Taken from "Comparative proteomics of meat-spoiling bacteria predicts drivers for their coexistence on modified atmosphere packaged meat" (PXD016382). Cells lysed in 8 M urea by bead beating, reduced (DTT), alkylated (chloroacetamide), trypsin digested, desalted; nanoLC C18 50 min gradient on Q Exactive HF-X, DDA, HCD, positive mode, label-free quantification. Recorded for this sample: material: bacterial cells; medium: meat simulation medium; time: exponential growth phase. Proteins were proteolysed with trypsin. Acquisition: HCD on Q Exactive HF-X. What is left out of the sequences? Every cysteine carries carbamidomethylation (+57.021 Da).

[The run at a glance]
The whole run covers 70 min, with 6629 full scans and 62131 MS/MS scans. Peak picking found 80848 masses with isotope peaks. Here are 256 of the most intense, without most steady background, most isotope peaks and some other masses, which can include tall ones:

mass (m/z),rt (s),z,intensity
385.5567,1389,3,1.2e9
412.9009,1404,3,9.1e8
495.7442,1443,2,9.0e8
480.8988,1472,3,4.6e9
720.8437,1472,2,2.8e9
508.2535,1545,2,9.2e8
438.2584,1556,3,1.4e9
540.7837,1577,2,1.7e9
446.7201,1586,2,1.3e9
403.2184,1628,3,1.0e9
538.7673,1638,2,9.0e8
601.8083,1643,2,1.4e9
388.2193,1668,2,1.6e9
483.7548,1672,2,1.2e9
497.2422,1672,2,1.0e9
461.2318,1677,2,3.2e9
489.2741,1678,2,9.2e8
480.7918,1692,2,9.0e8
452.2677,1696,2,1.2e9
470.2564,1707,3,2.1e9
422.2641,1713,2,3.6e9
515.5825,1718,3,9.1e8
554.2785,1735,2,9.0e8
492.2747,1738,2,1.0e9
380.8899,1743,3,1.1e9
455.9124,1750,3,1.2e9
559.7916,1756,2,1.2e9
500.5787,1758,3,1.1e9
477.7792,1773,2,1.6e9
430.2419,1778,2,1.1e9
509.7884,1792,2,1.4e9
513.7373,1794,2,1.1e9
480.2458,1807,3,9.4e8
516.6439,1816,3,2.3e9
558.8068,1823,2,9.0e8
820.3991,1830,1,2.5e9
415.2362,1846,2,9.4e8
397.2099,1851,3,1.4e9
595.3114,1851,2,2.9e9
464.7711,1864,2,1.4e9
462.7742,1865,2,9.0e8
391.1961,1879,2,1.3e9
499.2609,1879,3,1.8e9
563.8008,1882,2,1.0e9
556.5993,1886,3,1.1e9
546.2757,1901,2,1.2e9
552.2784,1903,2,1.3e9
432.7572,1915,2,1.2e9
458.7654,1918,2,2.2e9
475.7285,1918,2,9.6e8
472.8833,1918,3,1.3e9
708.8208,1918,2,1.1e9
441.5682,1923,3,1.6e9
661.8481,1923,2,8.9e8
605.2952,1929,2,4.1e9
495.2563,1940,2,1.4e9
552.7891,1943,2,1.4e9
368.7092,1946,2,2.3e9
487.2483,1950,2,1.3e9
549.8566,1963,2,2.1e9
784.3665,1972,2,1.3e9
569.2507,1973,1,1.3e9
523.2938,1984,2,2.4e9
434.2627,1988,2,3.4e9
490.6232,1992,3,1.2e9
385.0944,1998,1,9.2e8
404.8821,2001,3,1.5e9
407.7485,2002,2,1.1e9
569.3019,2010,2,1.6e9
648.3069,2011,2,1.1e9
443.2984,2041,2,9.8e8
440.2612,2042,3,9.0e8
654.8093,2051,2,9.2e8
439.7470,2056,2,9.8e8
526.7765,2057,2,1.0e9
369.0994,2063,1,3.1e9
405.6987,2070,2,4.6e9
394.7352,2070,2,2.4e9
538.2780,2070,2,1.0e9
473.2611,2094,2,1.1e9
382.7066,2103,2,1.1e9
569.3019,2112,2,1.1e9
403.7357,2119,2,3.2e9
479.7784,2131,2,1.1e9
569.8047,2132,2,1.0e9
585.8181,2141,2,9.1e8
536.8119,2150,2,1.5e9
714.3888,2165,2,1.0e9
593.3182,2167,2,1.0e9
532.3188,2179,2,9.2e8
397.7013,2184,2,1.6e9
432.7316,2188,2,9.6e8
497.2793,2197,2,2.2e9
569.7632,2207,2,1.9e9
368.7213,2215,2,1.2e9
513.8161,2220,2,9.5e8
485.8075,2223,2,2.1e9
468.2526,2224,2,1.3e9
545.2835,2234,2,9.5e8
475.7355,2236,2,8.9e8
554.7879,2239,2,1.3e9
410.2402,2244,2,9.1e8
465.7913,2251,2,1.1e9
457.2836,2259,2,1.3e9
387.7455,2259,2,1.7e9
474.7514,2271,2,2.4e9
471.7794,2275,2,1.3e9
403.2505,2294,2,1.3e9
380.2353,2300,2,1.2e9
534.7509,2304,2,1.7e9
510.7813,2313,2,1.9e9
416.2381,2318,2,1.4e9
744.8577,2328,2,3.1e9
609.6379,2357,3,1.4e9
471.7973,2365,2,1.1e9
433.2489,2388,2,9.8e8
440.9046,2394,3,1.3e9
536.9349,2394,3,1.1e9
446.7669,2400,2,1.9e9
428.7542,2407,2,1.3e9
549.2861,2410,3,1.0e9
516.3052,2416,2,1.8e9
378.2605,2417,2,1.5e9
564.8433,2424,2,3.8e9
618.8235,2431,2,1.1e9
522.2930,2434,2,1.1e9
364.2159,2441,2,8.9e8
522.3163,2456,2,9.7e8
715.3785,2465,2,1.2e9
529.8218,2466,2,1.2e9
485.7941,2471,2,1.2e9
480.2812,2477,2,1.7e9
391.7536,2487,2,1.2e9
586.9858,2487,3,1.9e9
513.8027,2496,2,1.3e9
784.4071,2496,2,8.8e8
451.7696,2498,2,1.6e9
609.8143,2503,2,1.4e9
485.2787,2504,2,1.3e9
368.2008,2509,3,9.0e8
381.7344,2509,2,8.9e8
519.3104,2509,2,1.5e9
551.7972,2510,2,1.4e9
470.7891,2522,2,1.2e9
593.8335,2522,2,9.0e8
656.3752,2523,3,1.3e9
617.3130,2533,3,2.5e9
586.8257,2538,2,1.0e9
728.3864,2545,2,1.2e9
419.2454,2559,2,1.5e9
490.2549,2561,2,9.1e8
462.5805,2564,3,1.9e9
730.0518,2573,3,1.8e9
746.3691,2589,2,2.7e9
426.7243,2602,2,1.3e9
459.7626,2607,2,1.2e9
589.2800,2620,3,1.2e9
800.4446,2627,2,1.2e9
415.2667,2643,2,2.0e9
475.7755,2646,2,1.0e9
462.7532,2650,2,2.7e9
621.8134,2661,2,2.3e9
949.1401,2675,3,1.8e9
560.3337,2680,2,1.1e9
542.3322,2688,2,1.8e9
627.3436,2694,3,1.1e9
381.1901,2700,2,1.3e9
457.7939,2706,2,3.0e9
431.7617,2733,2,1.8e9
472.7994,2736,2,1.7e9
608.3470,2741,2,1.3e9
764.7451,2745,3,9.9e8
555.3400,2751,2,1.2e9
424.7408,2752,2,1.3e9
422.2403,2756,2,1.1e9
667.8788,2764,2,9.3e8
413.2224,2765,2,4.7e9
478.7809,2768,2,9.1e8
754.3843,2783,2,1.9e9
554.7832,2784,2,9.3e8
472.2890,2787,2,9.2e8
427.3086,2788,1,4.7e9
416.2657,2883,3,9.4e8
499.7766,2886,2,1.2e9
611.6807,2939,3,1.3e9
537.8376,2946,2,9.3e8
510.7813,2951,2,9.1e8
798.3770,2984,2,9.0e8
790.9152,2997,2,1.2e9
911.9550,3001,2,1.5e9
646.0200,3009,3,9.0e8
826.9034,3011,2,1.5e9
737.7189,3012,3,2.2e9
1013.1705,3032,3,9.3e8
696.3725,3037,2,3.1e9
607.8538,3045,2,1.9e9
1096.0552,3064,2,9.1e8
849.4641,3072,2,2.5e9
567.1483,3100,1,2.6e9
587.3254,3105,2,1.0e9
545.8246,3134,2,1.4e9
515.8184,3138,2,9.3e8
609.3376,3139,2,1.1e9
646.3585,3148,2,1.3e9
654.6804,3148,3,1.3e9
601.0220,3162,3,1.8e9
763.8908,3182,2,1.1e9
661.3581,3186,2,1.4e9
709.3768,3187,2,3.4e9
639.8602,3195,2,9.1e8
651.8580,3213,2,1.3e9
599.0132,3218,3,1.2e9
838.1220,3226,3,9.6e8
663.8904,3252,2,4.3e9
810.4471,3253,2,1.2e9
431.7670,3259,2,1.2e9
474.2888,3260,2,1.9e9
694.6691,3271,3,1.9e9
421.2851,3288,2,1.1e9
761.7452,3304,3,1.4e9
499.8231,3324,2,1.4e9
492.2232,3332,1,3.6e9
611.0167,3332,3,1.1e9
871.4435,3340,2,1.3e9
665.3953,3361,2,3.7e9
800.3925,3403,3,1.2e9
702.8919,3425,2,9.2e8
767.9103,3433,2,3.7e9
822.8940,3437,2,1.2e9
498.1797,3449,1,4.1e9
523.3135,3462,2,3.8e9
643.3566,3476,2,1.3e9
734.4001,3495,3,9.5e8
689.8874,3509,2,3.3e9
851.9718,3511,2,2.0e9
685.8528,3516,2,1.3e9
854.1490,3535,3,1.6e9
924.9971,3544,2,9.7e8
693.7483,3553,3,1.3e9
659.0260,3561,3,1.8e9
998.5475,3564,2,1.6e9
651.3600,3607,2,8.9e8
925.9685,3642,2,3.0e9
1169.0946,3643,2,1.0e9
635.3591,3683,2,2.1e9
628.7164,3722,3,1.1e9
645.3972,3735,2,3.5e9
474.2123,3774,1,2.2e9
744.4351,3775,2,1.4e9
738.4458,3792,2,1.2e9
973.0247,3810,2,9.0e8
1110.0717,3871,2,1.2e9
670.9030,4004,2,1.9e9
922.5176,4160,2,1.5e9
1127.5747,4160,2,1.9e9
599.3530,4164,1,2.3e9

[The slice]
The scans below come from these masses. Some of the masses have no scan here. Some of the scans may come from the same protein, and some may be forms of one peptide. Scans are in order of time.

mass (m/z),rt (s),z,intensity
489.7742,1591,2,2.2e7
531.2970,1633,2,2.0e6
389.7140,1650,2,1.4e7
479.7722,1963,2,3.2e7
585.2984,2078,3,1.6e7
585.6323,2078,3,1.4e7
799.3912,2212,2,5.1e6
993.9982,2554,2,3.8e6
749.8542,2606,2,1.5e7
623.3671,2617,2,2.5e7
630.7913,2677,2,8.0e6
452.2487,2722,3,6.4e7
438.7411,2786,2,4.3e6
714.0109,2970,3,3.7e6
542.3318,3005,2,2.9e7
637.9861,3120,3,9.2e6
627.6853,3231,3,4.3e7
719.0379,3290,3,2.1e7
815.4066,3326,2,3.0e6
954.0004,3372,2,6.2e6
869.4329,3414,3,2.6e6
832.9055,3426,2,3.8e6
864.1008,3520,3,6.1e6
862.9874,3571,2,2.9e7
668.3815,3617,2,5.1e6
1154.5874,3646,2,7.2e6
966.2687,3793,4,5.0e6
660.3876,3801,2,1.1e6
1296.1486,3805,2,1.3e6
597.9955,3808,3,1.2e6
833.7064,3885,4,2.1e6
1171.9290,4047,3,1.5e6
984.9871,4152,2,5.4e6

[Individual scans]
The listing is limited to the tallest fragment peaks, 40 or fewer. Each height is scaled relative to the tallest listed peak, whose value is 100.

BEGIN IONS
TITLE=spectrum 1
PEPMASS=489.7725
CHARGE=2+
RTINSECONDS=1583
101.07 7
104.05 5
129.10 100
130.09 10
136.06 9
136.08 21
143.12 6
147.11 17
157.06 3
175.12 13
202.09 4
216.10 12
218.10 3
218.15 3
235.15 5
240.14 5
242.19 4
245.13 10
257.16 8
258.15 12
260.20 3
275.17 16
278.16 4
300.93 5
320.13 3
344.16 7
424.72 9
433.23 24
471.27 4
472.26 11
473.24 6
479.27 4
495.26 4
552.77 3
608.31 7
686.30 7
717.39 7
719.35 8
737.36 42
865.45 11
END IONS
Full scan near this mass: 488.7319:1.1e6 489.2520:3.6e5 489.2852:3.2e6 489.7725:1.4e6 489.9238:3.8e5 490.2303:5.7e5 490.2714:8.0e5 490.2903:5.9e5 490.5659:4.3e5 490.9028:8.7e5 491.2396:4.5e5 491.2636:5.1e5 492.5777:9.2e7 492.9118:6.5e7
Peptide call: IKEENFAK
Match probability: 0.99
Next best: -
Protein: Prolyl oligopeptidase family serine peptidase (RAK27_17360, A0AAW9K6V8)
Identified fragments:
y1 +K 147.11
y2 +A 218.15
y4 +NF 479.27
y4++ 240.14
y5 +E 608.31
y6 +E 737.36
y7 +K 865.45
y7++ 433.23
b2 +IK 242.19
y1-H2O 129.10
y1-NH3 130.09
y6-H2O 719.35
y7-NH3++ 424.72

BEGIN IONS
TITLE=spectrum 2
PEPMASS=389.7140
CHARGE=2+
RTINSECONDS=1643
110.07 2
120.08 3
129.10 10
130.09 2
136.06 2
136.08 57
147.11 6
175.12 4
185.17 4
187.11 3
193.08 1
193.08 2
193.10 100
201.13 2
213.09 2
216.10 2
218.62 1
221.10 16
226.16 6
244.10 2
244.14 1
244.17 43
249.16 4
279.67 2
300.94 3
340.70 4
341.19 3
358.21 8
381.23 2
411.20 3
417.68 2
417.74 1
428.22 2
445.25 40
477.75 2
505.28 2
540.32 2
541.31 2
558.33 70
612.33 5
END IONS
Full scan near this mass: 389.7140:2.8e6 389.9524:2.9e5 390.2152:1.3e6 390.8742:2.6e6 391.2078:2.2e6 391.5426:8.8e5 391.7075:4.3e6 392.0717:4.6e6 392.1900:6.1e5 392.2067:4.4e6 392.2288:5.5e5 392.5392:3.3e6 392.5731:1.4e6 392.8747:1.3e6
Peptide call: GYISNPK
Match probability: 0.99
Next best: -
Protein: 33 kDa chaperonin (hslO, A0AAW9K0G2)
Identified fragments:
y1 +K 147.11
y2 +P 244.17
y3 +N 358.21
y4 +S 445.25
y5 +I 558.33
y5++ 279.67
b2 +GY 221.10
y1-H2O 129.10
y1-NH3 130.09
y2-H2O 226.16
y4-NH3 428.22
y5-H2O 540.32
y5-NH3 541.31
a2 193.10
int. IS 201.13
imm. Y 136.08

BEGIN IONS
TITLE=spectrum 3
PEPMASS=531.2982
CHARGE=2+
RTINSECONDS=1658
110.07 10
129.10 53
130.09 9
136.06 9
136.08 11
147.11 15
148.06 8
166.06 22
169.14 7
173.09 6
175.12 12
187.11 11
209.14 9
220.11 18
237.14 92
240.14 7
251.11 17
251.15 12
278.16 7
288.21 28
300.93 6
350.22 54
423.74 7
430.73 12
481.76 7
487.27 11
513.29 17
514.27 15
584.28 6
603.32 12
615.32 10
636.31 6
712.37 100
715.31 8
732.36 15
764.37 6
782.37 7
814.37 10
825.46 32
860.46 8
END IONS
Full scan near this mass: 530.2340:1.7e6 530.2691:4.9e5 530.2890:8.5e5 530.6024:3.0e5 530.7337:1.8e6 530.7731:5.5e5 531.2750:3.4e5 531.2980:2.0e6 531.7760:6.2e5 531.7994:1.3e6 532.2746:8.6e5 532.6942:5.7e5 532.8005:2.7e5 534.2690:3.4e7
Peptide call: VHLPPNEAGK
Match probability: 0.99
Next best: -
Protein: 33 kDa chaperonin (hslO, A0AAW9K0G2)
Identified fragments:
y1 +K 147.11
y6 615.32
y7 +P 712.37
y8 +L 825.46
y9++ +H 481.76
b2 +VH 237.14
b3 +L 350.22
y1-H2O 129.10
y1-NH3 130.09
y2-NH3 187.11
a2 209.14
int. HL 251.15
imm. H 110.07

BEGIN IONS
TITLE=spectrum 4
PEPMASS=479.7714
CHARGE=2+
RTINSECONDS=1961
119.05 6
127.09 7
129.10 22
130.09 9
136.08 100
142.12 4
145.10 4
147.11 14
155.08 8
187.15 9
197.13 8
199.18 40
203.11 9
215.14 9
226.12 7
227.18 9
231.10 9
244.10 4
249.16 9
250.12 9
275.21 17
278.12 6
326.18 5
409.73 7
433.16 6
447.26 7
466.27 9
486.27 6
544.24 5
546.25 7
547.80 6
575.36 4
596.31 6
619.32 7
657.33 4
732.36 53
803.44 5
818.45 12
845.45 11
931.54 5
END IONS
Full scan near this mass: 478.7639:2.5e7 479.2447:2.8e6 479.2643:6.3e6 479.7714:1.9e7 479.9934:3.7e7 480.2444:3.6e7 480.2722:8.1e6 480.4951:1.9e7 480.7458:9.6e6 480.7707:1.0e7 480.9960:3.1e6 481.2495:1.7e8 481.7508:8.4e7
Peptide call: LLGGEENVK
Match probability: 0.90
Next best: -
Protein: 33 kDa chaperonin (hslO, A0AAW9K0G2)
Identified fragments:
y1 +K 147.11
y7 732.36
y8 +L 845.45
b2 +LL 227.18
y1-NH3 130.09
y6-H2O 657.33
a2 199.18

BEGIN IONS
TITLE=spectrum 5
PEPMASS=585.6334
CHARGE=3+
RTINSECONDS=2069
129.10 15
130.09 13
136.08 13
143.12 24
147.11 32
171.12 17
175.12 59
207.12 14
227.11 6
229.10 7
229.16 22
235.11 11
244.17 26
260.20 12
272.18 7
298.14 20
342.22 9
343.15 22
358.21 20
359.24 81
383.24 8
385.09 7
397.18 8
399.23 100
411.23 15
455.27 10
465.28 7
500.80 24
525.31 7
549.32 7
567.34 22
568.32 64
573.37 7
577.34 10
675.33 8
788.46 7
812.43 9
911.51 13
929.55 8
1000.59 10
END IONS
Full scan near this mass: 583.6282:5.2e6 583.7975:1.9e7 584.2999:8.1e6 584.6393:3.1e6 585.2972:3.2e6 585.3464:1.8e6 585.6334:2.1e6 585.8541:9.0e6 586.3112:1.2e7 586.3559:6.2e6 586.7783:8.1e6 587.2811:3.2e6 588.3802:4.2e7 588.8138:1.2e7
Peptide call: unidentified

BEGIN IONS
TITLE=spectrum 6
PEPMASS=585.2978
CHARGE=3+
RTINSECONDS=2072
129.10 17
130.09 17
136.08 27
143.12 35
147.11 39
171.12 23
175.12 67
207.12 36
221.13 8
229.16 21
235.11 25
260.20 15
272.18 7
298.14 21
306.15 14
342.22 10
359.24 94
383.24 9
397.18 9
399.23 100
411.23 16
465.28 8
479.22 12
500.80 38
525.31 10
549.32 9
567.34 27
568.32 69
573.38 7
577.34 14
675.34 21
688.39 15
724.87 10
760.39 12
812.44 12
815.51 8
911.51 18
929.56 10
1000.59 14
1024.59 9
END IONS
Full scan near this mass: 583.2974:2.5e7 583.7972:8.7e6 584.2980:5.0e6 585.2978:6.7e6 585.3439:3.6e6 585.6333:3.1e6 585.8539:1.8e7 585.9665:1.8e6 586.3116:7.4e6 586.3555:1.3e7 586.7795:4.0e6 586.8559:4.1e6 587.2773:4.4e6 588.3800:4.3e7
Peptide call: AYAVCATETVGEAQKR
Match probability: 0.90
Next best: -
Protein: 33 kDa chaperonin (hslO, A0AAW9K0G2)
Identified fragments:
y1 +R 175.12
y6 688.39
y12++ 675.34
y13++ +V 724.87
y14++ +A 760.39
b2 +AY 235.11
b3 +A 306.15
a2 207.12
imm. Y 136.08

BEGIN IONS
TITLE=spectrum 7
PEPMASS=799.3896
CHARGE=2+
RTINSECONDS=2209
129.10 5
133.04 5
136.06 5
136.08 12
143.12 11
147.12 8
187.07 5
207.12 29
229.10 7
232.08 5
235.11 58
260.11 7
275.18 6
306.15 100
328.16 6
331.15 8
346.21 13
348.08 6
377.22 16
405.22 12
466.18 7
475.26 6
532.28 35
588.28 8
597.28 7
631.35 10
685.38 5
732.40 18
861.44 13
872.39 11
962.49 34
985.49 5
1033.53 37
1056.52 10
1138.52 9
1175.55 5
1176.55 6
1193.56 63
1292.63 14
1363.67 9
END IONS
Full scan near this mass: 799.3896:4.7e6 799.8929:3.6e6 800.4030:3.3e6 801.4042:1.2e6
Against scan 6, this peptide measures about 156.11 Da lighter. The peaks in common include that scan's b2 and b3. Shifted by that mass, divided by the ion's charge: that scan's y6 to 532.28 (y5 here), y12++ to 597.28 (y11++ here).
Peptide call: AYAVCATETVGEAQK
Match probability: 0.99
Next best: -
Protein: 33 kDa chaperonin (hslO, A0AAW9K0G2)
Identified fragments:
y1 +K 147.12
y2 +Q 275.18
y3 +A 346.21
y4 +E 475.26
y5 +G 532.28
y6 +V 631.35
y7 +T 732.40
y8 +E 861.44
y9 +T 962.49
y10 +A 1033.53
y11 +C 1193.56
y11++ 597.28
y12 +V 1292.63
y13 +A 1363.67
b2 +AY 235.11
b3 +A 306.15
b4 +V 405.22
y1-H2O 129.10
y11-H2O 1175.55
y11-NH3 1176.55
y11-H2O++ 588.28
a2 207.12
a4 377.22
int. GE 187.07
int. CA 232.08
int. VC 260.11
int. AVC 331.15
imm. C(cam) 133.04
imm. Y 136.08

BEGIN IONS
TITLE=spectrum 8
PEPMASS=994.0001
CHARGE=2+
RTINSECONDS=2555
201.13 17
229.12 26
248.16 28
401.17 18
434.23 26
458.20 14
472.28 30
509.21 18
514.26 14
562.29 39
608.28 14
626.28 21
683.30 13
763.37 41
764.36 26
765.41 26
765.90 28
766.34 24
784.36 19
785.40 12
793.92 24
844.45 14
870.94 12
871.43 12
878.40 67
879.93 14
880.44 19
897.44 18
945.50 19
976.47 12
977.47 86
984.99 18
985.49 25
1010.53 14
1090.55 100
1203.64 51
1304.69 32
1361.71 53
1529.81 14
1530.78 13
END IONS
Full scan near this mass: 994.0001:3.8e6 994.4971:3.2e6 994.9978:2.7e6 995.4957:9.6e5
Peptide call: VEGDGPAGTIIVDSNGAGETK
Match probability: 0.99
Next best: -
Protein: 33 kDa chaperonin (hslO, A0AAW9K0G2)
Identified fragments:
y2 +TK 248.16
y4 +GE 434.23
y6 +GA 562.29
y8 +SN 763.37
y9 +D 878.40
y10 +V 977.47
y11 +I 1090.55
y12 +I 1203.64
y13 +T 1304.69
y14 +G 1361.71
y16 +PA 1529.81
y16++ 765.41
y17++ +G 793.92
b2 +VE 229.12
b4 +GD 401.17
b5 +G 458.20
b7 +PA 626.28
b8 +G 683.30
b9 +T 784.36
b10 +I 897.44
b11 +I 1010.53
y17-NH3++ 785.40
y19-H2O++ 870.94
y19-NH3++ 871.43
b7-H2O 608.28
b9-H2O 766.34
a2 201.13
parent-H2O++ 984.99
parent-NH3++ 985.49
y16++ M+1 765.90

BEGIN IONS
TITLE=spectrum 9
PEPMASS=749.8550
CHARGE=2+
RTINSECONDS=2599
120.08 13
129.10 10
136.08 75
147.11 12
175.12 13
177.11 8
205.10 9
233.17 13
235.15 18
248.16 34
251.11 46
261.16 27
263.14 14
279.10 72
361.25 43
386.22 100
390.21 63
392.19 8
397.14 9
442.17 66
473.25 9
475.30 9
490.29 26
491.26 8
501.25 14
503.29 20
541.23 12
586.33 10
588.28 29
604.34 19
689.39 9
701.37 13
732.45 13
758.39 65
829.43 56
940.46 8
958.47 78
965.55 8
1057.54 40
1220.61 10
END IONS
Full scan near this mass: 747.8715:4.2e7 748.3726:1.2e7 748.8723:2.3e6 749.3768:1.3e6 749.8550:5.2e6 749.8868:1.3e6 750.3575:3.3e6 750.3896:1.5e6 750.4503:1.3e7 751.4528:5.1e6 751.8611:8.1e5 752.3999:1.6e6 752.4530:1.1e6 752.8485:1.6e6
Peptide call: DYYVEAGLSDPNR
Match probability: 0.99
Next best: -
Protein: Prolyl oligopeptidase family serine peptidase (RAK27_17360, A0AAW9K6V8)
Identified fragments:
y1 +R 175.12
y3 +PN 386.22
y4 +D 501.25
y5 +S 588.28
y6 +L 701.37
y7 +G 758.39
y8 +A 829.43
y9 +E 958.47
y10 +V 1057.54
y11 +Y 1220.61
b2 +DY 279.10
b3 +Y 442.17
b4 +V 541.23
y9-H2O 940.46
a2 251.11
int. YV-CO 235.15
int. YV 263.14
int. YVE 392.19
imm. Y 136.08

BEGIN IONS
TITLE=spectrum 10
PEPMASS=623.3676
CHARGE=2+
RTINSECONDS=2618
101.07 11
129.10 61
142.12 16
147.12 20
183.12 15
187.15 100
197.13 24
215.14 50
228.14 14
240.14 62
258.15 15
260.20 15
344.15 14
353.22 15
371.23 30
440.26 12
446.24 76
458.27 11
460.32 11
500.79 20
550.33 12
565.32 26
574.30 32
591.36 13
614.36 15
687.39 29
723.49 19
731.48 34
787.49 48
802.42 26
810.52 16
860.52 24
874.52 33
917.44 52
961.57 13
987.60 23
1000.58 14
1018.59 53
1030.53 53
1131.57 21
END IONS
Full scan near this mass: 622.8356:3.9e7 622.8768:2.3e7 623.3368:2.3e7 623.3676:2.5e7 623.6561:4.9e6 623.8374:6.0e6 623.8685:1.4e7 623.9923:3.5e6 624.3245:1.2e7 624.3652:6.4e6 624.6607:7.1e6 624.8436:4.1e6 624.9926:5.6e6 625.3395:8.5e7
Peptide call: GAVGTEGTLTVIK
Match probability: 0.99
Next best: -
Protein: 33 kDa chaperonin (hslO, A0AAW9K0G2)
Identified fragments:
y1 +K 147.12
y2 +I 260.20
y4 +TV 460.32
y7 +GTL 731.48
y8 +E 860.52
y9 +T 961.57
y10 +G 1018.59
b3 +GAV 228.14
y1-H2O 129.10
y10-H2O 1000.58
y10-H2O++ 500.79
y11-H2O++ 550.33
a2 101.07
parent-H2O++ 614.36
int. VGT-H2O 240.14
int. VGT 258.15
Likely co-fragmented peptide: ITLDDIQPSSR/2 at m/z 622.84, with b2 215.14, y4 446.24, y5 574.30, y6 687.39, y7 802.42, y8 917.44, y9 1030.53, y10 1131.57

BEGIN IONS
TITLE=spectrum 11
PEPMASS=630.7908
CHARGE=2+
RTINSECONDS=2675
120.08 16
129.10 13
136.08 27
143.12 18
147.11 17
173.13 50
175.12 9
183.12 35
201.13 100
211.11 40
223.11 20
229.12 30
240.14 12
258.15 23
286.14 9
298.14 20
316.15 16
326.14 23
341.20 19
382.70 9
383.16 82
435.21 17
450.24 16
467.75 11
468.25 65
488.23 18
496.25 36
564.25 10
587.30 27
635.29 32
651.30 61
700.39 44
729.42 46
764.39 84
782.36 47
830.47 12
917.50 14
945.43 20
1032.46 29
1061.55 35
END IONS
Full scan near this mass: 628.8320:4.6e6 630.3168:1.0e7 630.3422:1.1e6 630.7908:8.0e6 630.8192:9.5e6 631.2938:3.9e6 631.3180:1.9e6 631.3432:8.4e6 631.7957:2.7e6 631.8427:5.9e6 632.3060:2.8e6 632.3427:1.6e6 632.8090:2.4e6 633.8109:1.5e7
Peptide call: DLSYFAECQK
Match probability: 0.99
Next best: -
Protein: GNAT family N-acetyltransferase (RAK27_09925, A0AAW9JTX9)
Identified fragments:
y1 +K 147.11
y3 +CQ 435.21
y4 +E 564.25
y5 +A 635.29
y6 +F 782.36
y7 +Y 945.43
y8 +S 1032.46
b2 +DL 229.12
b3 +S 316.15
y1-H2O 129.10
y2-NH3 258.15
b2-H2O 211.11
b3-H2O 298.14
a2 201.13
imm. F 120.08
imm. Y 136.08
Likely co-fragmented peptide: SLGSSTPINMVR/2 at m/z 631.34, with y1 175.12, y6 729.42, y7 830.47, y8 917.50, y10 1061.55

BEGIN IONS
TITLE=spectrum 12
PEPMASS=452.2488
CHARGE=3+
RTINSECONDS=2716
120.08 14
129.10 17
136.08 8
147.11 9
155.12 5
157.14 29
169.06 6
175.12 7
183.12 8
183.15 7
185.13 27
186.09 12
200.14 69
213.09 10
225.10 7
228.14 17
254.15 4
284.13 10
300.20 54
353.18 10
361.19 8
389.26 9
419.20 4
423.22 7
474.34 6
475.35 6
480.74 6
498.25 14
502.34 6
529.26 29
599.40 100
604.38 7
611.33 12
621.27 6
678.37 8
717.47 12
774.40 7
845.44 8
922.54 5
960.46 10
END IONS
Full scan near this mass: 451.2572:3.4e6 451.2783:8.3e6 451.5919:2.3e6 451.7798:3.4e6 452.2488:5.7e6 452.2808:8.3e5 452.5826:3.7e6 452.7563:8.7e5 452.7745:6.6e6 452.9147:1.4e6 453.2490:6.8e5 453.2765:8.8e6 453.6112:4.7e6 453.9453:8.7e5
Peptide call: ALLPDAYLHGER
Match probability: 0.99
Next best: -
Protein: Prolyl oligopeptidase family serine peptidase (RAK27_17360, A0AAW9K6V8)
Identified fragments:
y1 +R 175.12
y3 +GE 361.19
y4 +H 498.25
y5 +L 611.33
y6 +Y 774.40
y7 +A 845.44
y7++ 423.22
y8 +D 960.46
y8++ 480.74
y9++ +P 529.26
y9+++ 353.18
b2 +AL 185.13
a2 157.14
int. PDA 284.13
imm. Y 136.08

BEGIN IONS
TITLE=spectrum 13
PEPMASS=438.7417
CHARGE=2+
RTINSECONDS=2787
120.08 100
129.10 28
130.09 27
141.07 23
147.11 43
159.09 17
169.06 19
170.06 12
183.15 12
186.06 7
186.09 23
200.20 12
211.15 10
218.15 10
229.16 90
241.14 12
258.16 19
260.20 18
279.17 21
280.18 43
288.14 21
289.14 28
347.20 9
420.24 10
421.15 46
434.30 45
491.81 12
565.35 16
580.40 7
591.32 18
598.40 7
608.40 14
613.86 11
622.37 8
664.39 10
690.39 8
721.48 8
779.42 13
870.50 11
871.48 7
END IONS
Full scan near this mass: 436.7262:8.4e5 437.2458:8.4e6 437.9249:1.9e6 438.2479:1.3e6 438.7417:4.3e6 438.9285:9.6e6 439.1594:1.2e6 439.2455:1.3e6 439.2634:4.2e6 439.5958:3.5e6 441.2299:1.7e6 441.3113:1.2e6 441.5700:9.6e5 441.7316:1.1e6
Peptide call: WVLMQ[+0.9840]AK
Match probability: 0.99
Next best: -
Protein: GNAT family N-acetyltransferase (RAK27_09925, A0AAW9JTX9)
Identified fragments:
y1 +K 147.11
y2 +A 218.15
y3 +Q[+0.9840] 347.20
y5 +LM 591.32
y6 +V 690.39
y1-H2O 129.10
y1-NH3 130.09
a2 258.16
imm. W 159.09

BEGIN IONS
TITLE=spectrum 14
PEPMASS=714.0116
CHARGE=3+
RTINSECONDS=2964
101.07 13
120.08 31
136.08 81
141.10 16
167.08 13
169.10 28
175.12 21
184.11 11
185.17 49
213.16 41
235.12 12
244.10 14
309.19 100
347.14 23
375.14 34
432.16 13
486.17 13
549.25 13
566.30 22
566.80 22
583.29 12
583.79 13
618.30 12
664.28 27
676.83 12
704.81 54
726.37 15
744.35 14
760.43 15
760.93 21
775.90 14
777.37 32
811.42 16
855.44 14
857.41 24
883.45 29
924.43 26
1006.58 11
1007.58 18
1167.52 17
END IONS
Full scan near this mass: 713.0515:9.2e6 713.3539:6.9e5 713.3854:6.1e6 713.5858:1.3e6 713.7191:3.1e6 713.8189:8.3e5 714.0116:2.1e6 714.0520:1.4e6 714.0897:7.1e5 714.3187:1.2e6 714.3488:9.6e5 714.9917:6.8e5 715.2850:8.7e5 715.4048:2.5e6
Peptide call: GN[-17.0265]GYGSAVVTSLVEHCHNQK
Match probability: 0.35
Next best: -
Protein: GNAT family N-acetyltransferase (RAK27_09925, A0AAW9JTX9), if the peptide is right
Identified fragments:
y11++ 676.83
y12++ +V 726.37
y13++ +V 775.90
y14++ +A 811.42
y16++ +GS 883.45
b4 375.14
b5 +G 432.16
a4 347.14
imm. Q 101.07
imm. Y 136.08

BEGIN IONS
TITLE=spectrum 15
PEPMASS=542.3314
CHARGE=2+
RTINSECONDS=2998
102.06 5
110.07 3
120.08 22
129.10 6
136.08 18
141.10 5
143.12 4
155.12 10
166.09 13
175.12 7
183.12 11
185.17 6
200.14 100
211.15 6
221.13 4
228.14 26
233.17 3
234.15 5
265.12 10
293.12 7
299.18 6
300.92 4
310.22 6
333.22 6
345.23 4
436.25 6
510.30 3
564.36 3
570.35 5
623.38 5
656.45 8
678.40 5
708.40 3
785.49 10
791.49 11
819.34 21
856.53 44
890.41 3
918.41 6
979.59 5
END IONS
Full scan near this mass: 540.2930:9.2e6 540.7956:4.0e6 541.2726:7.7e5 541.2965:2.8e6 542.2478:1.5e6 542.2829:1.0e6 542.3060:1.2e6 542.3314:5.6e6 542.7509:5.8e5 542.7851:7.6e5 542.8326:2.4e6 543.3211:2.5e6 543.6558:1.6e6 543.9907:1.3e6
Peptide call: NIAEIPLVSK
Match probability: 0.90
Next best: -
Protein: 33 kDa chaperonin (hslO, A0AAW9K0G2)
Identified fragments:
y2 +SK 234.15
y3 +V 333.22
y6 +IPL 656.45
y7 +E 785.49
y8 +A 856.53
b2 +NI 228.14
b3 +A 299.18
y1-H2O 129.10
a2 200.14
int. IP 211.15
int. PLV 310.22
imm. E 102.06

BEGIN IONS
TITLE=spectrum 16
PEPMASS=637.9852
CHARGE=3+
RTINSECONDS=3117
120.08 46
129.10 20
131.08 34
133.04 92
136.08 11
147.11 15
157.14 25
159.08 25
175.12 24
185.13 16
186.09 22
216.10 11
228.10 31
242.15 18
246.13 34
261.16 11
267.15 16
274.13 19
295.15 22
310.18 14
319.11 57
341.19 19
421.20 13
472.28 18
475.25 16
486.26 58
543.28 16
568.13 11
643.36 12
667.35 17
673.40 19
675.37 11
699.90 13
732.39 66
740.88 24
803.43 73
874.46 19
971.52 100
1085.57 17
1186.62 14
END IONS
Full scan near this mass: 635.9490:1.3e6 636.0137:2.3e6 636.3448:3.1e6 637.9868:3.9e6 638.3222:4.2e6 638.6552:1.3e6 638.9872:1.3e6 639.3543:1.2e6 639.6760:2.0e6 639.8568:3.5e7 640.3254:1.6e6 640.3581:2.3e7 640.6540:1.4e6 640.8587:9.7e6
Peptide call: SACLFFTNPAAGSIYHR
Match probability: 0.99
Next best: -
Protein: GNAT family N-acetyltransferase (RAK27_09925, A0AAW9JTX9)
Identified fragments:
y1 +R 175.12
y3 +YH 475.25
y5 +SI 675.37
y6 +G 732.39
y7 +A 803.43
y8 +A 874.46
y9 +P 971.52
y9++ 486.26
y10 +N 1085.57
y10++ 543.28
y11 +T 1186.62
y12++ +F 667.35
y13++ +F 740.88
b2 +SA 159.08
b3 +C 319.11
a2 131.08
int. TN 216.10
int. CL-CO 246.13
int. LF 261.16
int. FF-CO 267.15
int. CL 274.13
int. FF 295.15
int. CLF 421.20
imm. F 120.08
imm. C(cam) 133.04
imm. Y 136.08

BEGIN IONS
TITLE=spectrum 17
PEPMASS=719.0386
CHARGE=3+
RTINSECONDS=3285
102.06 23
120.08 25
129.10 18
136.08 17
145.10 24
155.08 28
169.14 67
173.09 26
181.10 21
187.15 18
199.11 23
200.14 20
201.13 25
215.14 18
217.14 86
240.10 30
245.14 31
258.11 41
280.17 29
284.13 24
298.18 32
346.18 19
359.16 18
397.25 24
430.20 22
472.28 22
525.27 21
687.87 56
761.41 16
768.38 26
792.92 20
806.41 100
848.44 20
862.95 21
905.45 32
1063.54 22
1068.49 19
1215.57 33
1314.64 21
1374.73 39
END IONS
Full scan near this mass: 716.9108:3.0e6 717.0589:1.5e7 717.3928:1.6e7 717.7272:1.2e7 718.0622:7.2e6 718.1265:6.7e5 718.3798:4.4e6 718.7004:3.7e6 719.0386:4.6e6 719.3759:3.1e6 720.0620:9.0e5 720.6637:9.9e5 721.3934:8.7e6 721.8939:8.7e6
Peptide call: ATEQLPTVVFYHGWTNYK isolated at M+1
Match probability: 0.90
Next best: -
Protein: Prolyl oligopeptidase family serine peptidase (RAK27_17360, A0AAW9K6V8)
Identified fragments:
y4 525.27
y6 +GW 768.38
y7 +H 905.45
y8 +Y 1068.49
y9 +F 1215.57
y10 +V 1314.64
y13++ +PTV 806.41
y14++ +L 862.95
b2 +AT 173.09
b4 +EQ 430.20
y1-H2O 129.10
b2-H2O 155.08
b3-H2O 284.13
a2 145.10
int. PTV-H2O 280.17
int. PTV 298.18
int. TEQ 359.16
imm. E 102.06
imm. F 120.08
imm. Y 136.08

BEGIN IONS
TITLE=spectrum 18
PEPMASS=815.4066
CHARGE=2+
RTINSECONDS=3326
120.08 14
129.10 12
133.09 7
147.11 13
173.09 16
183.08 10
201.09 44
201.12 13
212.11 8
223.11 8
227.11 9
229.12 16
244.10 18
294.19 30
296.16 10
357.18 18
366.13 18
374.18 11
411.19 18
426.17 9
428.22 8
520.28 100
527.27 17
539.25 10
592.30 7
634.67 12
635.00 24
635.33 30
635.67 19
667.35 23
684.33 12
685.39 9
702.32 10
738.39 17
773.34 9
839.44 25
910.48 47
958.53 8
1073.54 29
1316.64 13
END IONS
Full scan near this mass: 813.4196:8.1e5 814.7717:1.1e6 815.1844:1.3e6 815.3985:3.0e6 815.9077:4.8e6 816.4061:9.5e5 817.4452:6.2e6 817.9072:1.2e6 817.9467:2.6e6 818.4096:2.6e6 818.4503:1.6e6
Peptide call: EALDQYATAFPEFK
Match probability: 0.99
Next best: -
Protein: GNAT family N-acetyltransferase (RAK27_09925, A0AAW9JTX9)
Identified fragments:
y1 +K 147.11
y2 +F 294.19
y4 +PE 520.28
y5 +F 667.35
y6 +A 738.39
y7 +T 839.44
y8 +A 910.48
y9 +Y 1073.54
y11 +DQ 1316.64
b2 +EA 201.09
y1-H2O 129.10
y10-H2O++ 592.30
b2-H2O 183.08
b3-H2O 296.16
b4-H2O 411.19
b5-H2O 539.25
b6-H2O 702.32
a2 173.09
int. LD-CO 201.12
int. PE 227.11
int. LD 229.12
int. DQ 244.10
int. LDQ 357.18
int. FPE 374.18
int. ALDQ 428.22
imm. F 120.08

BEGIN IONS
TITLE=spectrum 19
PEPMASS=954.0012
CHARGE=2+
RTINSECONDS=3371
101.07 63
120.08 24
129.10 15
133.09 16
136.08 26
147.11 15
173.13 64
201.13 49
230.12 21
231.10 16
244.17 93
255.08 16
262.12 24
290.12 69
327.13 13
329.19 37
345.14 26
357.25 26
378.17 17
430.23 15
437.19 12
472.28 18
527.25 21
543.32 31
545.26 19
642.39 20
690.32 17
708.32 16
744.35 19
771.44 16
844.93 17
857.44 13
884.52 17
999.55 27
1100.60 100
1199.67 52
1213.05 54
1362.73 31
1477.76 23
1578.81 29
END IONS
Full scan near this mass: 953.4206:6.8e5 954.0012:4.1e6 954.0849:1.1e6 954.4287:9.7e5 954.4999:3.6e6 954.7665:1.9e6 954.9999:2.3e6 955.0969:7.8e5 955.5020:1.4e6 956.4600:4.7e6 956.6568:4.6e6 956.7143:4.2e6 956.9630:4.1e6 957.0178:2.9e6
Peptide call: SLQTDYVTDLEVADIPK
Match probability: 0.99
Next best: -
Protein: GNAT family N-acetyltransferase (RAK27_09925, A0AAW9JTX9)
Identified fragments:
y1 +K 147.11
y2 +P 244.17
y3 +I 357.25
y4 +D 472.28
y5 +A 543.32
y6 +V 642.39
y7 +E 771.44
y8 +L 884.52
y9 +D 999.55
y10 +T 1100.60
y11 +V 1199.67
y12 +Y 1362.73
y13 +D 1477.76
y14 +T 1578.81
b2 +SL 201.13
b3 +Q 329.19
b4 +T 430.23
b5 +D 545.26
b6 +Y 708.32
y1-H2O 129.10
y15-H2O++ 844.93
b5-H2O 527.25
b6-H2O 690.32
a2 173.13
int. QT 230.12
int. QTD-H2O 327.13
int. QTD 345.14
int. DYV 378.17
imm. Q 101.07
imm. Y 136.08

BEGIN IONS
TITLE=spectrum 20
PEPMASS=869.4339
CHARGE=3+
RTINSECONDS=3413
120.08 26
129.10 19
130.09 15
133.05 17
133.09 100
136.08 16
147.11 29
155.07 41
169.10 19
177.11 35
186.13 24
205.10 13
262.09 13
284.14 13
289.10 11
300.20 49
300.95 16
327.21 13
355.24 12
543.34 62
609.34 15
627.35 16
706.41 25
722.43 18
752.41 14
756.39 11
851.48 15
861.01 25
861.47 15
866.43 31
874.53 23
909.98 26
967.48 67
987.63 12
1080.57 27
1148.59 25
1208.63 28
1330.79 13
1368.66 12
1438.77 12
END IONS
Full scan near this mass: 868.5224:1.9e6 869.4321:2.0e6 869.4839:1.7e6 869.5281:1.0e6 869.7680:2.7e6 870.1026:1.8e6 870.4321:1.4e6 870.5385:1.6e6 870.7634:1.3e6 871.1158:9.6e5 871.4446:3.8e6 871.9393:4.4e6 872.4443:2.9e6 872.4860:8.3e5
Peptide call: FGVTGLSM[+15.9949]GGITTCGALTCYPWIK
Match probability: 0.90
Next best: -
Protein: Prolyl oligopeptidase family serine peptidase (RAK27_17360, A0AAW9K6V8)
Identified fragments:
y1 +K 147.11
y4 +PWI 543.34
y5 +Y 706.41
y6 +C 866.43
y7 +T 967.48
y8 +L 1080.57
y10 +GA 1208.63
y11 +C 1368.66
b2 +FG 205.10
y1-H2O 129.10
y1-NH3 130.09
int. M[+15.9949]GG 262.09
int. CGA 289.10
imm. F 120.08
imm. C(cam) 133.05
imm. Y 136.08

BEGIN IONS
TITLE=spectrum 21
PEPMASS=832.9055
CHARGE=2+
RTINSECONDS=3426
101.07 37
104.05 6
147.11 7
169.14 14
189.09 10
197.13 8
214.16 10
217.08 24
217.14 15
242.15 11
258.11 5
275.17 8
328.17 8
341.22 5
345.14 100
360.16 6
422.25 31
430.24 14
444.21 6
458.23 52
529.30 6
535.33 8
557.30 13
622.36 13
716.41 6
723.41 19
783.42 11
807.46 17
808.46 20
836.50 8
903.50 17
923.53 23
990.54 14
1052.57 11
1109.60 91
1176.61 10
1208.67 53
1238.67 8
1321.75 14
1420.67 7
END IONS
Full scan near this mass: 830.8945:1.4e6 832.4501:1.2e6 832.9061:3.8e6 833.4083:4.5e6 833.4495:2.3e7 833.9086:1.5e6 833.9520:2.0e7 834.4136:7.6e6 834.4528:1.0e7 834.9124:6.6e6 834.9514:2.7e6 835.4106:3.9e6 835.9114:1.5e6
Peptide call: LMDEGESPEEILFR
Match probability: 0.90
Next best: -
Protein: 33 kDa chaperonin (hslO, A0AAW9K0G2)
Identified fragments:
y7 903.50
y8 +S 990.54
y10 +GE 1176.61
y12 +DE 1420.67
b3 +LMD 360.16
a2 217.14
imm. M 104.05

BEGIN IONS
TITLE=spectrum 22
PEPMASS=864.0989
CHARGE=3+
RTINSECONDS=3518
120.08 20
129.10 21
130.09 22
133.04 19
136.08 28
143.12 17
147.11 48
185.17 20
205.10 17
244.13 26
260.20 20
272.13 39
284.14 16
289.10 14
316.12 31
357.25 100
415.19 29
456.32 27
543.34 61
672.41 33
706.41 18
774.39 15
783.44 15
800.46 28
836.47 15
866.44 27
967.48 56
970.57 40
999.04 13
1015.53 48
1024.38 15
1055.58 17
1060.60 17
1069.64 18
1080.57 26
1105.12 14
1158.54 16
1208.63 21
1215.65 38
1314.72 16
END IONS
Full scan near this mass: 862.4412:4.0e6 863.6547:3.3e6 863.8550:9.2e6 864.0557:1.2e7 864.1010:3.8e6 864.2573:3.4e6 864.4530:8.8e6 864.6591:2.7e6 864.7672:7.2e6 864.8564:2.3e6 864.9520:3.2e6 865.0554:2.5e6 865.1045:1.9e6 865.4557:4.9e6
Compared with scan 20, the neutral mass is about 16.01 Da lighter. The peaks in common include scan 20's b2, y1, y4, y5, y6, y7, y8 and y10.
Peptide call: FGVTGLSMGGITTCGALTCYPWIK
Match probability: 0.90
Next best: -
Protein: Prolyl oligopeptidase family serine peptidase (RAK27_17360, A0AAW9K6V8)
Identified fragments:
y1 +K 147.11
y2 +I 260.20
y4 +PW 543.34
y5 +Y 706.41
y6 +C 866.44
y7 +T 967.48
y8 +L 1080.57
y10 +GA 1208.63
b2 +FG 205.10
y1-H2O 129.10
y1-NH3 130.09
int. CGA 289.10
imm. F 120.08
imm. C(cam) 133.04
imm. Y 136.08
Likely co-fragmented peptide: ADEVVSLGAIWQDTPK/2 at m/z 864.95, with b3 316.12, b4 415.19, y6 774.39, y9 1015.53, y11 1215.65, y12 1314.72

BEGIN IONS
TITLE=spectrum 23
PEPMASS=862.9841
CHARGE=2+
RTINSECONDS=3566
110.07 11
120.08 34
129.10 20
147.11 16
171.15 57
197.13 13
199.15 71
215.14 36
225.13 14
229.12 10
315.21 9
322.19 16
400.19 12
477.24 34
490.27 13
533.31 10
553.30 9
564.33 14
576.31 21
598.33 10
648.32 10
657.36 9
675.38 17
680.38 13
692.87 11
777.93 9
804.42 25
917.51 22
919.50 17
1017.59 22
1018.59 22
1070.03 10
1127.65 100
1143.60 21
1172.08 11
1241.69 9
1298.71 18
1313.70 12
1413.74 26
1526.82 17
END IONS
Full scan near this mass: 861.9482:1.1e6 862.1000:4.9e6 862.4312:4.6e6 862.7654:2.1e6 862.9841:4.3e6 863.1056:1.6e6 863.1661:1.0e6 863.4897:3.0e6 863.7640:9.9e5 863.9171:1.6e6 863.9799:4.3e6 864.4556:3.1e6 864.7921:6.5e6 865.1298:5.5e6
Peptide call: VVIDGNPLLEVVSQDK
Match probability: 0.99
Next best: -
Protein: Prolyl oligopeptidase family serine peptidase (RAK27_17360, A0AAW9K6V8)
Identified fragments:
y1 +K 147.11
y4 +SQD 477.24
y5 +V 576.31
y6 +V 675.38
y7 +E 804.42
y8 +L 917.51
y10 +PL 1127.65
y10++ 564.33
y11 +N 1241.69
y12 +G 1298.71
y13 +D 1413.74
y14 +I 1526.82
b2 +VV 199.15
b6 598.33
y1-H2O 129.10
a2 171.15
int. ID 229.12
int. IDGN 400.19

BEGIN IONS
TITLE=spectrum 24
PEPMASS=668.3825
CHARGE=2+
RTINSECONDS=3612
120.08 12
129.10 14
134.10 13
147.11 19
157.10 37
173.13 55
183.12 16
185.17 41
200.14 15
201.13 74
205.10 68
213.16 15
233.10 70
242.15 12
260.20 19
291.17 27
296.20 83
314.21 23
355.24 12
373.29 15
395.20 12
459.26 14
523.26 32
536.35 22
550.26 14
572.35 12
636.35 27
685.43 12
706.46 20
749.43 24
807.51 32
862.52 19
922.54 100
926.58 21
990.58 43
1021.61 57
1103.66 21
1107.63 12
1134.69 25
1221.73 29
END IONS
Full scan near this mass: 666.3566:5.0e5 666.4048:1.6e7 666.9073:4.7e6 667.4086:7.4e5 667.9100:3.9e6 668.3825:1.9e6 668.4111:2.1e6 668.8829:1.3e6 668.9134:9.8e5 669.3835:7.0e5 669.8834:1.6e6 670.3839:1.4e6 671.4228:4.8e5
Peptide call: TMIGALLLGATM[+15.9949]K
Match probability: 0.99
Next best: -
Protein: 33 kDa chaperonin (hslO, A0AAW9K0G2)
Identified fragments:
y1 +K 147.11
y3 +TM[+15.9949] 395.20
y5 +GA 523.26
y6 +L 636.35
y7 +L 749.43
y8 +L 862.52
y10 +GA 990.58
y11 +I 1103.66
b2 +TM 233.10
y1-H2O 129.10
y5-CH4SO 459.26
y6-CH4SO 572.35
y7-CH4SO 685.43
y10-CH4SO 926.58
a2 205.10
int. IGA 242.15
int. IGAL 355.24
Likely co-fragmented peptide: ISLVDTGIYILK/2 at m/z 667.91, with b2 201.13, y2 260.20, b3 314.21, y3 373.29, y4 536.35, y6 706.46, y7 807.51, y8 922.54, y9 1021.61, y10 1134.69, y11 1221.73

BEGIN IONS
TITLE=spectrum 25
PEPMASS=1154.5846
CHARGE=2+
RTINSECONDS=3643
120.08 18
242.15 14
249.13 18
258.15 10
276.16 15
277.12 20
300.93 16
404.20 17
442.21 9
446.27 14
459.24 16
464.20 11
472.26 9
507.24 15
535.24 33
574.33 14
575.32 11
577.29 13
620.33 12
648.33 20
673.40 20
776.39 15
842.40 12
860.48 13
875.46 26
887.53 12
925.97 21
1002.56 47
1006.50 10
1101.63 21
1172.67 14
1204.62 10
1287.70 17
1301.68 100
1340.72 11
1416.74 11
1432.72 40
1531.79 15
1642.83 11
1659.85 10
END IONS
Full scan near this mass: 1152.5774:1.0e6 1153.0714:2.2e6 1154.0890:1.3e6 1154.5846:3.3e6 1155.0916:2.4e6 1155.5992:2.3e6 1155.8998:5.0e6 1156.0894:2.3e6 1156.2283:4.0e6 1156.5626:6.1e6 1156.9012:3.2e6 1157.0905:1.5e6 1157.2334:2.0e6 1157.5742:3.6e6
Peptide call: AAGGFMIQVMPGATDATLDAIEK isolated at M+1
Match probability: 0.90
Next best: -
Protein: 33 kDa chaperonin (hslO, A0AAW9K0G2)
Identified fragments:
y2 +EK 276.16
y8 860.48
y12 1204.62
y13 +P 1301.68
y14 +M 1432.72
y15 +V 1531.79
y16 +Q 1659.85
b5 404.20
b6 +M 535.24
b7 +I 648.33
b8 +Q 776.39
b9 +V 875.46
b10 +M 1006.50
y2-H2O 258.15
y16-NH3 1642.83
a6 507.24
a7 620.33
int. IQ 242.15
int. MIQV 472.26
imm. F 120.08

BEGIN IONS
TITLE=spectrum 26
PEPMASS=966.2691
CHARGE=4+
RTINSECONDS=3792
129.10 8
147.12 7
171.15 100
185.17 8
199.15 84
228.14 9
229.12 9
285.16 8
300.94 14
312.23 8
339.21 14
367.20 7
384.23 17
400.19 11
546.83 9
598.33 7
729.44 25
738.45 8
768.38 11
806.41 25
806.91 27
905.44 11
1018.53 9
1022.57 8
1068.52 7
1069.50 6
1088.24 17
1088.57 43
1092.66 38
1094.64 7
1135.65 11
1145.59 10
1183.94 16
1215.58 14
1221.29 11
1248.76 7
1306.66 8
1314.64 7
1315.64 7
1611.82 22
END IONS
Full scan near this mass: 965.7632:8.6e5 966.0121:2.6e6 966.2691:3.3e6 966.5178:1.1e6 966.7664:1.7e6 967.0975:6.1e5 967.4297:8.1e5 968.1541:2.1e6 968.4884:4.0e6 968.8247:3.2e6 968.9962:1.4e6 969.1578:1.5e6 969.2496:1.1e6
Peptide call: VVIDGNPLLEVVSQDKATEQLPTVVFYHGWTNYK isolated at M+2
Match probability: 0.90
Next best: -
Protein: Prolyl oligopeptidase family serine peptidase (RAK27_17360, A0AAW9K6V8)
Identified fragments:
y1 +K 147.12
y6 768.38
y7 +H 905.44
y9 +FY 1215.58
y10 +V 1314.64
y13 +PTV 1611.82
y13++ 806.41
y22++ 1306.66
y28+++ 1088.24
y32+++ 1221.29
b2 +VV 199.15
b3 +I 312.23
b6 +DGN 598.33
y1-H2O 129.10
a2 171.15
int. ID 229.12
int. QLP 339.21
int. IDGN 400.19
y13++ M+1 806.91
y28+++ M+1 1088.57
y10 M+1 1315.64

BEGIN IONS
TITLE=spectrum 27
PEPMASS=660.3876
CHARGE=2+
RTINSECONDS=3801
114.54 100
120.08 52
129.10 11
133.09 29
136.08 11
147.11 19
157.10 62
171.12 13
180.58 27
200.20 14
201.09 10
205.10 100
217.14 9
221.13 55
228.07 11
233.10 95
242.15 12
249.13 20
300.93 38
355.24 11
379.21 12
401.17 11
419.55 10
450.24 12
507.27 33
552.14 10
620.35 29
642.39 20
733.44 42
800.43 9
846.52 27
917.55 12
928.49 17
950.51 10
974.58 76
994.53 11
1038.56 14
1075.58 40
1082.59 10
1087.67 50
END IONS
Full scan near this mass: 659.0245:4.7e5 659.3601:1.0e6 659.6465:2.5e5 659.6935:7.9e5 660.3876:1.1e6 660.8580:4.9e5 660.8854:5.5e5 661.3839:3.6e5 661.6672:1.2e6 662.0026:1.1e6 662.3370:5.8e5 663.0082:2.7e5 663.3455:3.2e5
Against scan 24, this peptide measures about 15.99 Da lighter. Shared peaks include that scan's b2 and y1. Shifted by that mass: scan 24's y3 to 379.21, y5 to 507.27, y6 to 620.35, y7 to 733.44, y8 to 846.52.
Peptide call: TMIGALLLGATMK
Match probability: 0.99
Next best: -
Protein: 33 kDa chaperonin (hslO, A0AAW9K0G2)
Identified fragments:
y1 +K 147.11
y3 +TM 379.21
y4 +A 450.24
y5 +G 507.27
y6 +L 620.35
y7 +L 733.44
y8 +L 846.52
y9 +A 917.55
y10 +G 974.58
y11 +I 1087.67
b2 +TM 233.10
y1-H2O 129.10
a2 205.10
int. IG 171.12
int. IGA 242.15
int. IGAL 355.24

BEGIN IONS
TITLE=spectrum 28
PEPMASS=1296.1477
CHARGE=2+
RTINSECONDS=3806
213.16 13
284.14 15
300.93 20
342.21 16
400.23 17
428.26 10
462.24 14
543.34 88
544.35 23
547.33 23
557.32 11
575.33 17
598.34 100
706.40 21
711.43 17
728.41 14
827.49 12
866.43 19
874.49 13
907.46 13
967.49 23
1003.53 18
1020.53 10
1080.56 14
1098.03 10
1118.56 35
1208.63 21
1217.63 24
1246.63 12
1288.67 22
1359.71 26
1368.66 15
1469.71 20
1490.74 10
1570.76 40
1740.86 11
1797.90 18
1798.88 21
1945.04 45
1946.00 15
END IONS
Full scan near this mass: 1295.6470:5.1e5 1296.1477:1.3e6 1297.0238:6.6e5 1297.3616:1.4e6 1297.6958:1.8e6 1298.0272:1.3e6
Peptide call: FGVTGLSMGGITTCGALTCYPWIK isolated at M+1
Match probability: 0.99
Next best: -
Protein: Prolyl oligopeptidase family serine peptidase (RAK27_17360, A0AAW9K6V8)
Identified fragments:
y4 543.34
y5 +Y 706.40
y6 +C 866.43
y7 +T 967.49
y8 +L 1080.56
y10 +GA 1208.63
y11 +C 1368.66
y12 +T 1469.71
y13 +T 1570.76
y15 +GI 1740.86
y16 +G 1797.90
b5 462.24
b6 +L 575.33
b11 1020.53
b6-H2O 557.32
a6 547.33

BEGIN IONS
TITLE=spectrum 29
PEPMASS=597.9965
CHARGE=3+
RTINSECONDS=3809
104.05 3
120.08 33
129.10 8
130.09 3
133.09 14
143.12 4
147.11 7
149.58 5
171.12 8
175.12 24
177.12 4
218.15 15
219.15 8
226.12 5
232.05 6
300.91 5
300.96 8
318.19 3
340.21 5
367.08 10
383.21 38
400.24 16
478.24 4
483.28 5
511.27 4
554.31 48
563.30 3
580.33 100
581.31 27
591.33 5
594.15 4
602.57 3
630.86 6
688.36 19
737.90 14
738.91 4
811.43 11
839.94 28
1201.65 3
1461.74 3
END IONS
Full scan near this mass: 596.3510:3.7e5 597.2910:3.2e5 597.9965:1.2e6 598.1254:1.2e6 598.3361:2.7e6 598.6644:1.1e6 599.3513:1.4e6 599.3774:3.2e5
Compared with scan 13, this peptide measures about 915.50 Da heavier. The peaks in common include that scan's y1, y2 and y5.
Peptide call: LGFVDLDRWVLMQ[+0.9840]AK
Match probability: 0.98
Next best: -
Protein: GNAT family N-acetyltransferase (RAK27_09925, A0AAW9JTX9)
Identified fragments:
y1 +K 147.11
y2 +A 218.15
y4 +MQ[+0.9840] 478.24
y5 +L 591.33
y10++ 630.86
y11++ +D 688.36
y12++ +V 737.90
y13++ +F 811.43
y14++ +G 839.94
b2 +LG 171.12
b3 +F 318.19
b10 1201.65
y1-H2O 129.10
y1-NH3 130.09
a2 143.12
imm. M 104.05
imm. F 120.08

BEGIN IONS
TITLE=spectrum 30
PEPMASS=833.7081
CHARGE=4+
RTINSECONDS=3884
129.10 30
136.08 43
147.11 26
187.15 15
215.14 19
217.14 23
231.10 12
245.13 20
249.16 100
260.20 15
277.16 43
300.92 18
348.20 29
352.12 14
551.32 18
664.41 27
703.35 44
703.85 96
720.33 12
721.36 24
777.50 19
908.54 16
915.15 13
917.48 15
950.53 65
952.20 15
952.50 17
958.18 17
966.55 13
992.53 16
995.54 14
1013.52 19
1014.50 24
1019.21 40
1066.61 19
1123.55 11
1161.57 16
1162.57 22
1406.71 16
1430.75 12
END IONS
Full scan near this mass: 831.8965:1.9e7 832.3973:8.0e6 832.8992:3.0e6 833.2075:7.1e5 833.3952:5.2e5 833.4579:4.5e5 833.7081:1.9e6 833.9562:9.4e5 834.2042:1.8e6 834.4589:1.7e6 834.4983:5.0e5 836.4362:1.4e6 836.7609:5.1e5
Peptide call: YIALQEAAFNHSVVTIDDLEKEIASGSAVIK
Match probability: 0.60
Next best: -
Protein: GNAT family N-acetyltransferase (RAK27_09925, A0AAW9JTX9), if the peptide is right
Identified fragments:
y1 +K 147.11
y2 +I 260.20
y26+++ 915.15
y28+++ +LQ 995.54
y29+++ +A 1019.21
b2 +YI 277.16
b3 +A 348.20
y1-H2O 129.10
a2 249.16
imm. Y 136.08

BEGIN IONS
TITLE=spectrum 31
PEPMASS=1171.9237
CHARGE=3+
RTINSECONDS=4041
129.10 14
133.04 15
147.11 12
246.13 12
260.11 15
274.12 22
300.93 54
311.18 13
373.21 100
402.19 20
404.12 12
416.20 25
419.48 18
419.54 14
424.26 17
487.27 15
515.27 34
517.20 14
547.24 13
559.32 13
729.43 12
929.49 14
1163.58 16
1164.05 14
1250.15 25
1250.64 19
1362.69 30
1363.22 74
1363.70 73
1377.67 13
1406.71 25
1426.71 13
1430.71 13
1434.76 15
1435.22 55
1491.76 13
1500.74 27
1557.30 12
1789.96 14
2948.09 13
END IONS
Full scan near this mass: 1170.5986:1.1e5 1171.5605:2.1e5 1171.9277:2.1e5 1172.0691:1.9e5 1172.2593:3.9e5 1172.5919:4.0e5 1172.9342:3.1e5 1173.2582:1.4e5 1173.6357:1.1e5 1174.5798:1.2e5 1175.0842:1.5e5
Peptide call: AAVCLMGSPEPIQFSHWLLSSSWAEGLSVPEK
Match probability: 0.90
Next best: -
Protein: Prolyl oligopeptidase family serine peptidase (RAK27_17360, A0AAW9K6V8)
Identified fragments:
y1 +K 147.11
y3 +PE 373.21
y5 +SV 559.32
y7 +GL 729.43
y9 +AE 929.49
y24++ 1362.69
b4 402.19
b5 +L 515.27
y1-H2O 129.10
y27-NH3++ 1491.76
a5 487.27
imm. C(cam) 133.04

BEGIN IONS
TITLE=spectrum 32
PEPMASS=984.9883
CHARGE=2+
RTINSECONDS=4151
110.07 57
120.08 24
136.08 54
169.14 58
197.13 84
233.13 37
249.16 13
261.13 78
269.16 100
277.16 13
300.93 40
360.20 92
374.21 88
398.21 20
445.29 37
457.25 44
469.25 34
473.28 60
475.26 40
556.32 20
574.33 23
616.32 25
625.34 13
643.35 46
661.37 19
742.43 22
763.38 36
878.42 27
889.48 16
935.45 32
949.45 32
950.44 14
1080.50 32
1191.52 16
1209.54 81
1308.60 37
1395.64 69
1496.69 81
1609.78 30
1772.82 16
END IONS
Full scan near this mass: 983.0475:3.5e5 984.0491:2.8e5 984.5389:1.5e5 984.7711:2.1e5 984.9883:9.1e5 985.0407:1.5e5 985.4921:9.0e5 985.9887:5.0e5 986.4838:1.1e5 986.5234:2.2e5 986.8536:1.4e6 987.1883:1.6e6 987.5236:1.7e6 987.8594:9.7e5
Peptide call: VPYLTSVEMADFFAEHI
Match probability: 0.99
Next best: -
Protein: Prolyl oligopeptidase family serine peptidase (RAK27_17360, A0AAW9K6V8)
Identified fragments:
y2 +HI 269.16
y3 +E 398.21
y4 +A 469.25
y5 +F 616.32
y6 +F 763.38
y7 +D 878.42
y8 +A 949.45
y9 +M 1080.50
y10 +E 1209.54
y11 +V 1308.60
y12 +S 1395.64
y13 +T 1496.69
y14 +L 1609.78
y16++ +PY 935.45
b2 +VP 197.13
b3 +Y 360.20
b4 +L 473.28
b5 +T 574.33
b6 +S 661.37
b8 +VE 889.48
y10-H2O 1191.52
b5-H2O 556.32
b6-H2O 643.35
b7-H2O 742.43
a2 169.14
a4 445.29
int. PY-CO 233.13
int. YL-CO 249.16
int. PY 261.13
int. YL 277.16
int. PYL 374.21
int. PYLT 475.26
imm. H 110.07
imm. F 120.08
imm. Y 136.08

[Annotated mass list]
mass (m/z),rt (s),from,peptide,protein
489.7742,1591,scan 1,IKEENFAK,Prolyl oligopeptidase family serine peptidase (A0AAW9K6V8)
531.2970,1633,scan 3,VHLPPNEAGK,hslO
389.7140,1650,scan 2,GYISNPK,hslO
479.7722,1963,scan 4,LLGGEENVK,hslO
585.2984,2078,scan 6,AYAVCATETVGEAQKR,hslO
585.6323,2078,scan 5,unknown,-
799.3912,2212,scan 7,AYAVCATETVGEAQK,hslO
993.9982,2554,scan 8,VEGDGPAGTIIVDSNGAGETK,hslO
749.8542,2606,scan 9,DYYVEAGLSDPNR,Prolyl oligopeptidase family serine peptidase (A0AAW9K6V8)
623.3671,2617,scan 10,GAVGTEGTLTVIK,hslO
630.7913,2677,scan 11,DLSYFAECQK,GNAT family N-acetyltransferase (A0AAW9JTX9)
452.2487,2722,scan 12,ALLPDAYLHGER,Prolyl oligopeptidase family serine peptidase (A0AAW9K6V8)
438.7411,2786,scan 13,WVLMQ[+0.9840]AK,GNAT family N-acetyltransferase (A0AAW9JTX9)
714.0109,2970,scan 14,GN[-17.0265]GYGSAVVTSLVEHCHNQK (only a guess),"GNAT family N-acetyltransferase (A0AAW9JTX9), if the peptide is right"
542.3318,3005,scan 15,NIAEIPLVSK,hslO
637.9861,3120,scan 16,SACLFFTNPAAGSIYHR,GNAT family N-acetyltransferase (A0AAW9JTX9)
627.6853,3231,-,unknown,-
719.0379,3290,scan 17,ATEQLPTVVFYHGWTNYK isolated at M+1,Prolyl oligopeptidase family serine peptidase (A0AAW9K6V8)
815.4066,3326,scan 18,EALDQYATAFPEFK,GNAT family N-acetyltransferase (A0AAW9JTX9)
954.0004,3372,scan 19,SLQTDYVTDLEVADIPK,GNAT family N-acetyltransferase (A0AAW9JTX9)
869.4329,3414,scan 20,FGVTGLSM[+15.9949]GGITTCGALTCYPWIK,Prolyl oligopeptidase family serine peptidase (A0AAW9K6V8)
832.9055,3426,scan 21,LMDEGESPEEILFR,hslO
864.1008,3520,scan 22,FGVTGLSMGGITTCGALTCYPWIK,Prolyl oligopeptidase family serine peptidase (A0AAW9K6V8)
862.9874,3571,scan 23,VVIDGNPLLEVVSQDK,Prolyl oligopeptidase family serine peptidase (A0AAW9K6V8)
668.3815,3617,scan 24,TMIGALLLGATM[+15.9949]K,hslO
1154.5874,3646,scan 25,AAGGFMIQVMPGATDATLDAIEK isolated at M+1,hslO
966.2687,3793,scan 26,VVIDGNPLLEVVSQDKATEQLPTVVFYHGWTNYK isolated at M+2,Prolyl oligopeptidase family serine peptidase (A0AAW9K6V8)
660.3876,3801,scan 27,TMIGALLLGATMK,hslO
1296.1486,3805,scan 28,FGVTGLSMGGITTCGALTCYPWIK isolated at M+1,Prolyl oligopeptidase family serine peptidase (A0AAW9K6V8)
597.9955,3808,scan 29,LGFVDLDRWVLMQ[+0.9840]AK,GNAT family N-acetyltransferase (A0AAW9JTX9)
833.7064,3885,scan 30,YIALQEAAFNHSVVTIDDLEKEIASGSAVIK (uncertain),"GNAT family N-acetyltransferase (A0AAW9JTX9), if the peptide is right"
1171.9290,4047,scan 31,AAVCLMGSPEPIQFSHWLLSSSWAEGLSVPEK,Prolyl oligopeptidase family serine peptidase (A0AAW9K6V8)
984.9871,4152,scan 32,VPYLTSVEMADFFAEHI,Prolyl oligopeptidase family serine peptidase (A0AAW9K6V8)

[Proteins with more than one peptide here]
- Scans 1, 9, 12, 17, 20, 22, 23, 26, 28, 31 and 32: 9 peptides of Prolyl oligopeptidase family serine peptidase (RAK27_17360, A0AAW9K6V8). These scans cover residues 7-40, 57-68, 97-165, 213-220 and 234-250 of its 250 residues.
- Scans 2, 3, 4, 6, 7, 8, 10, 15, 21, 24, 25 and 27: 11 peptides of 33 kDa chaperonin (hslO, A0AAW9K0G2). These scans cover residues 17-32, 46-58, 67-104, 109-121 and 172-227 of its 295 residues.
- Scans 11, 13, 16, 18, 19 and 29: 6 peptides of GNAT family N-acetyltransferase (RAK27_09925, A0AAW9JTX9). These scans cover residues 96-109, 111-120, 125-141 and 229-260 of its 260 residues. Scans 14 and 30 may belong here too.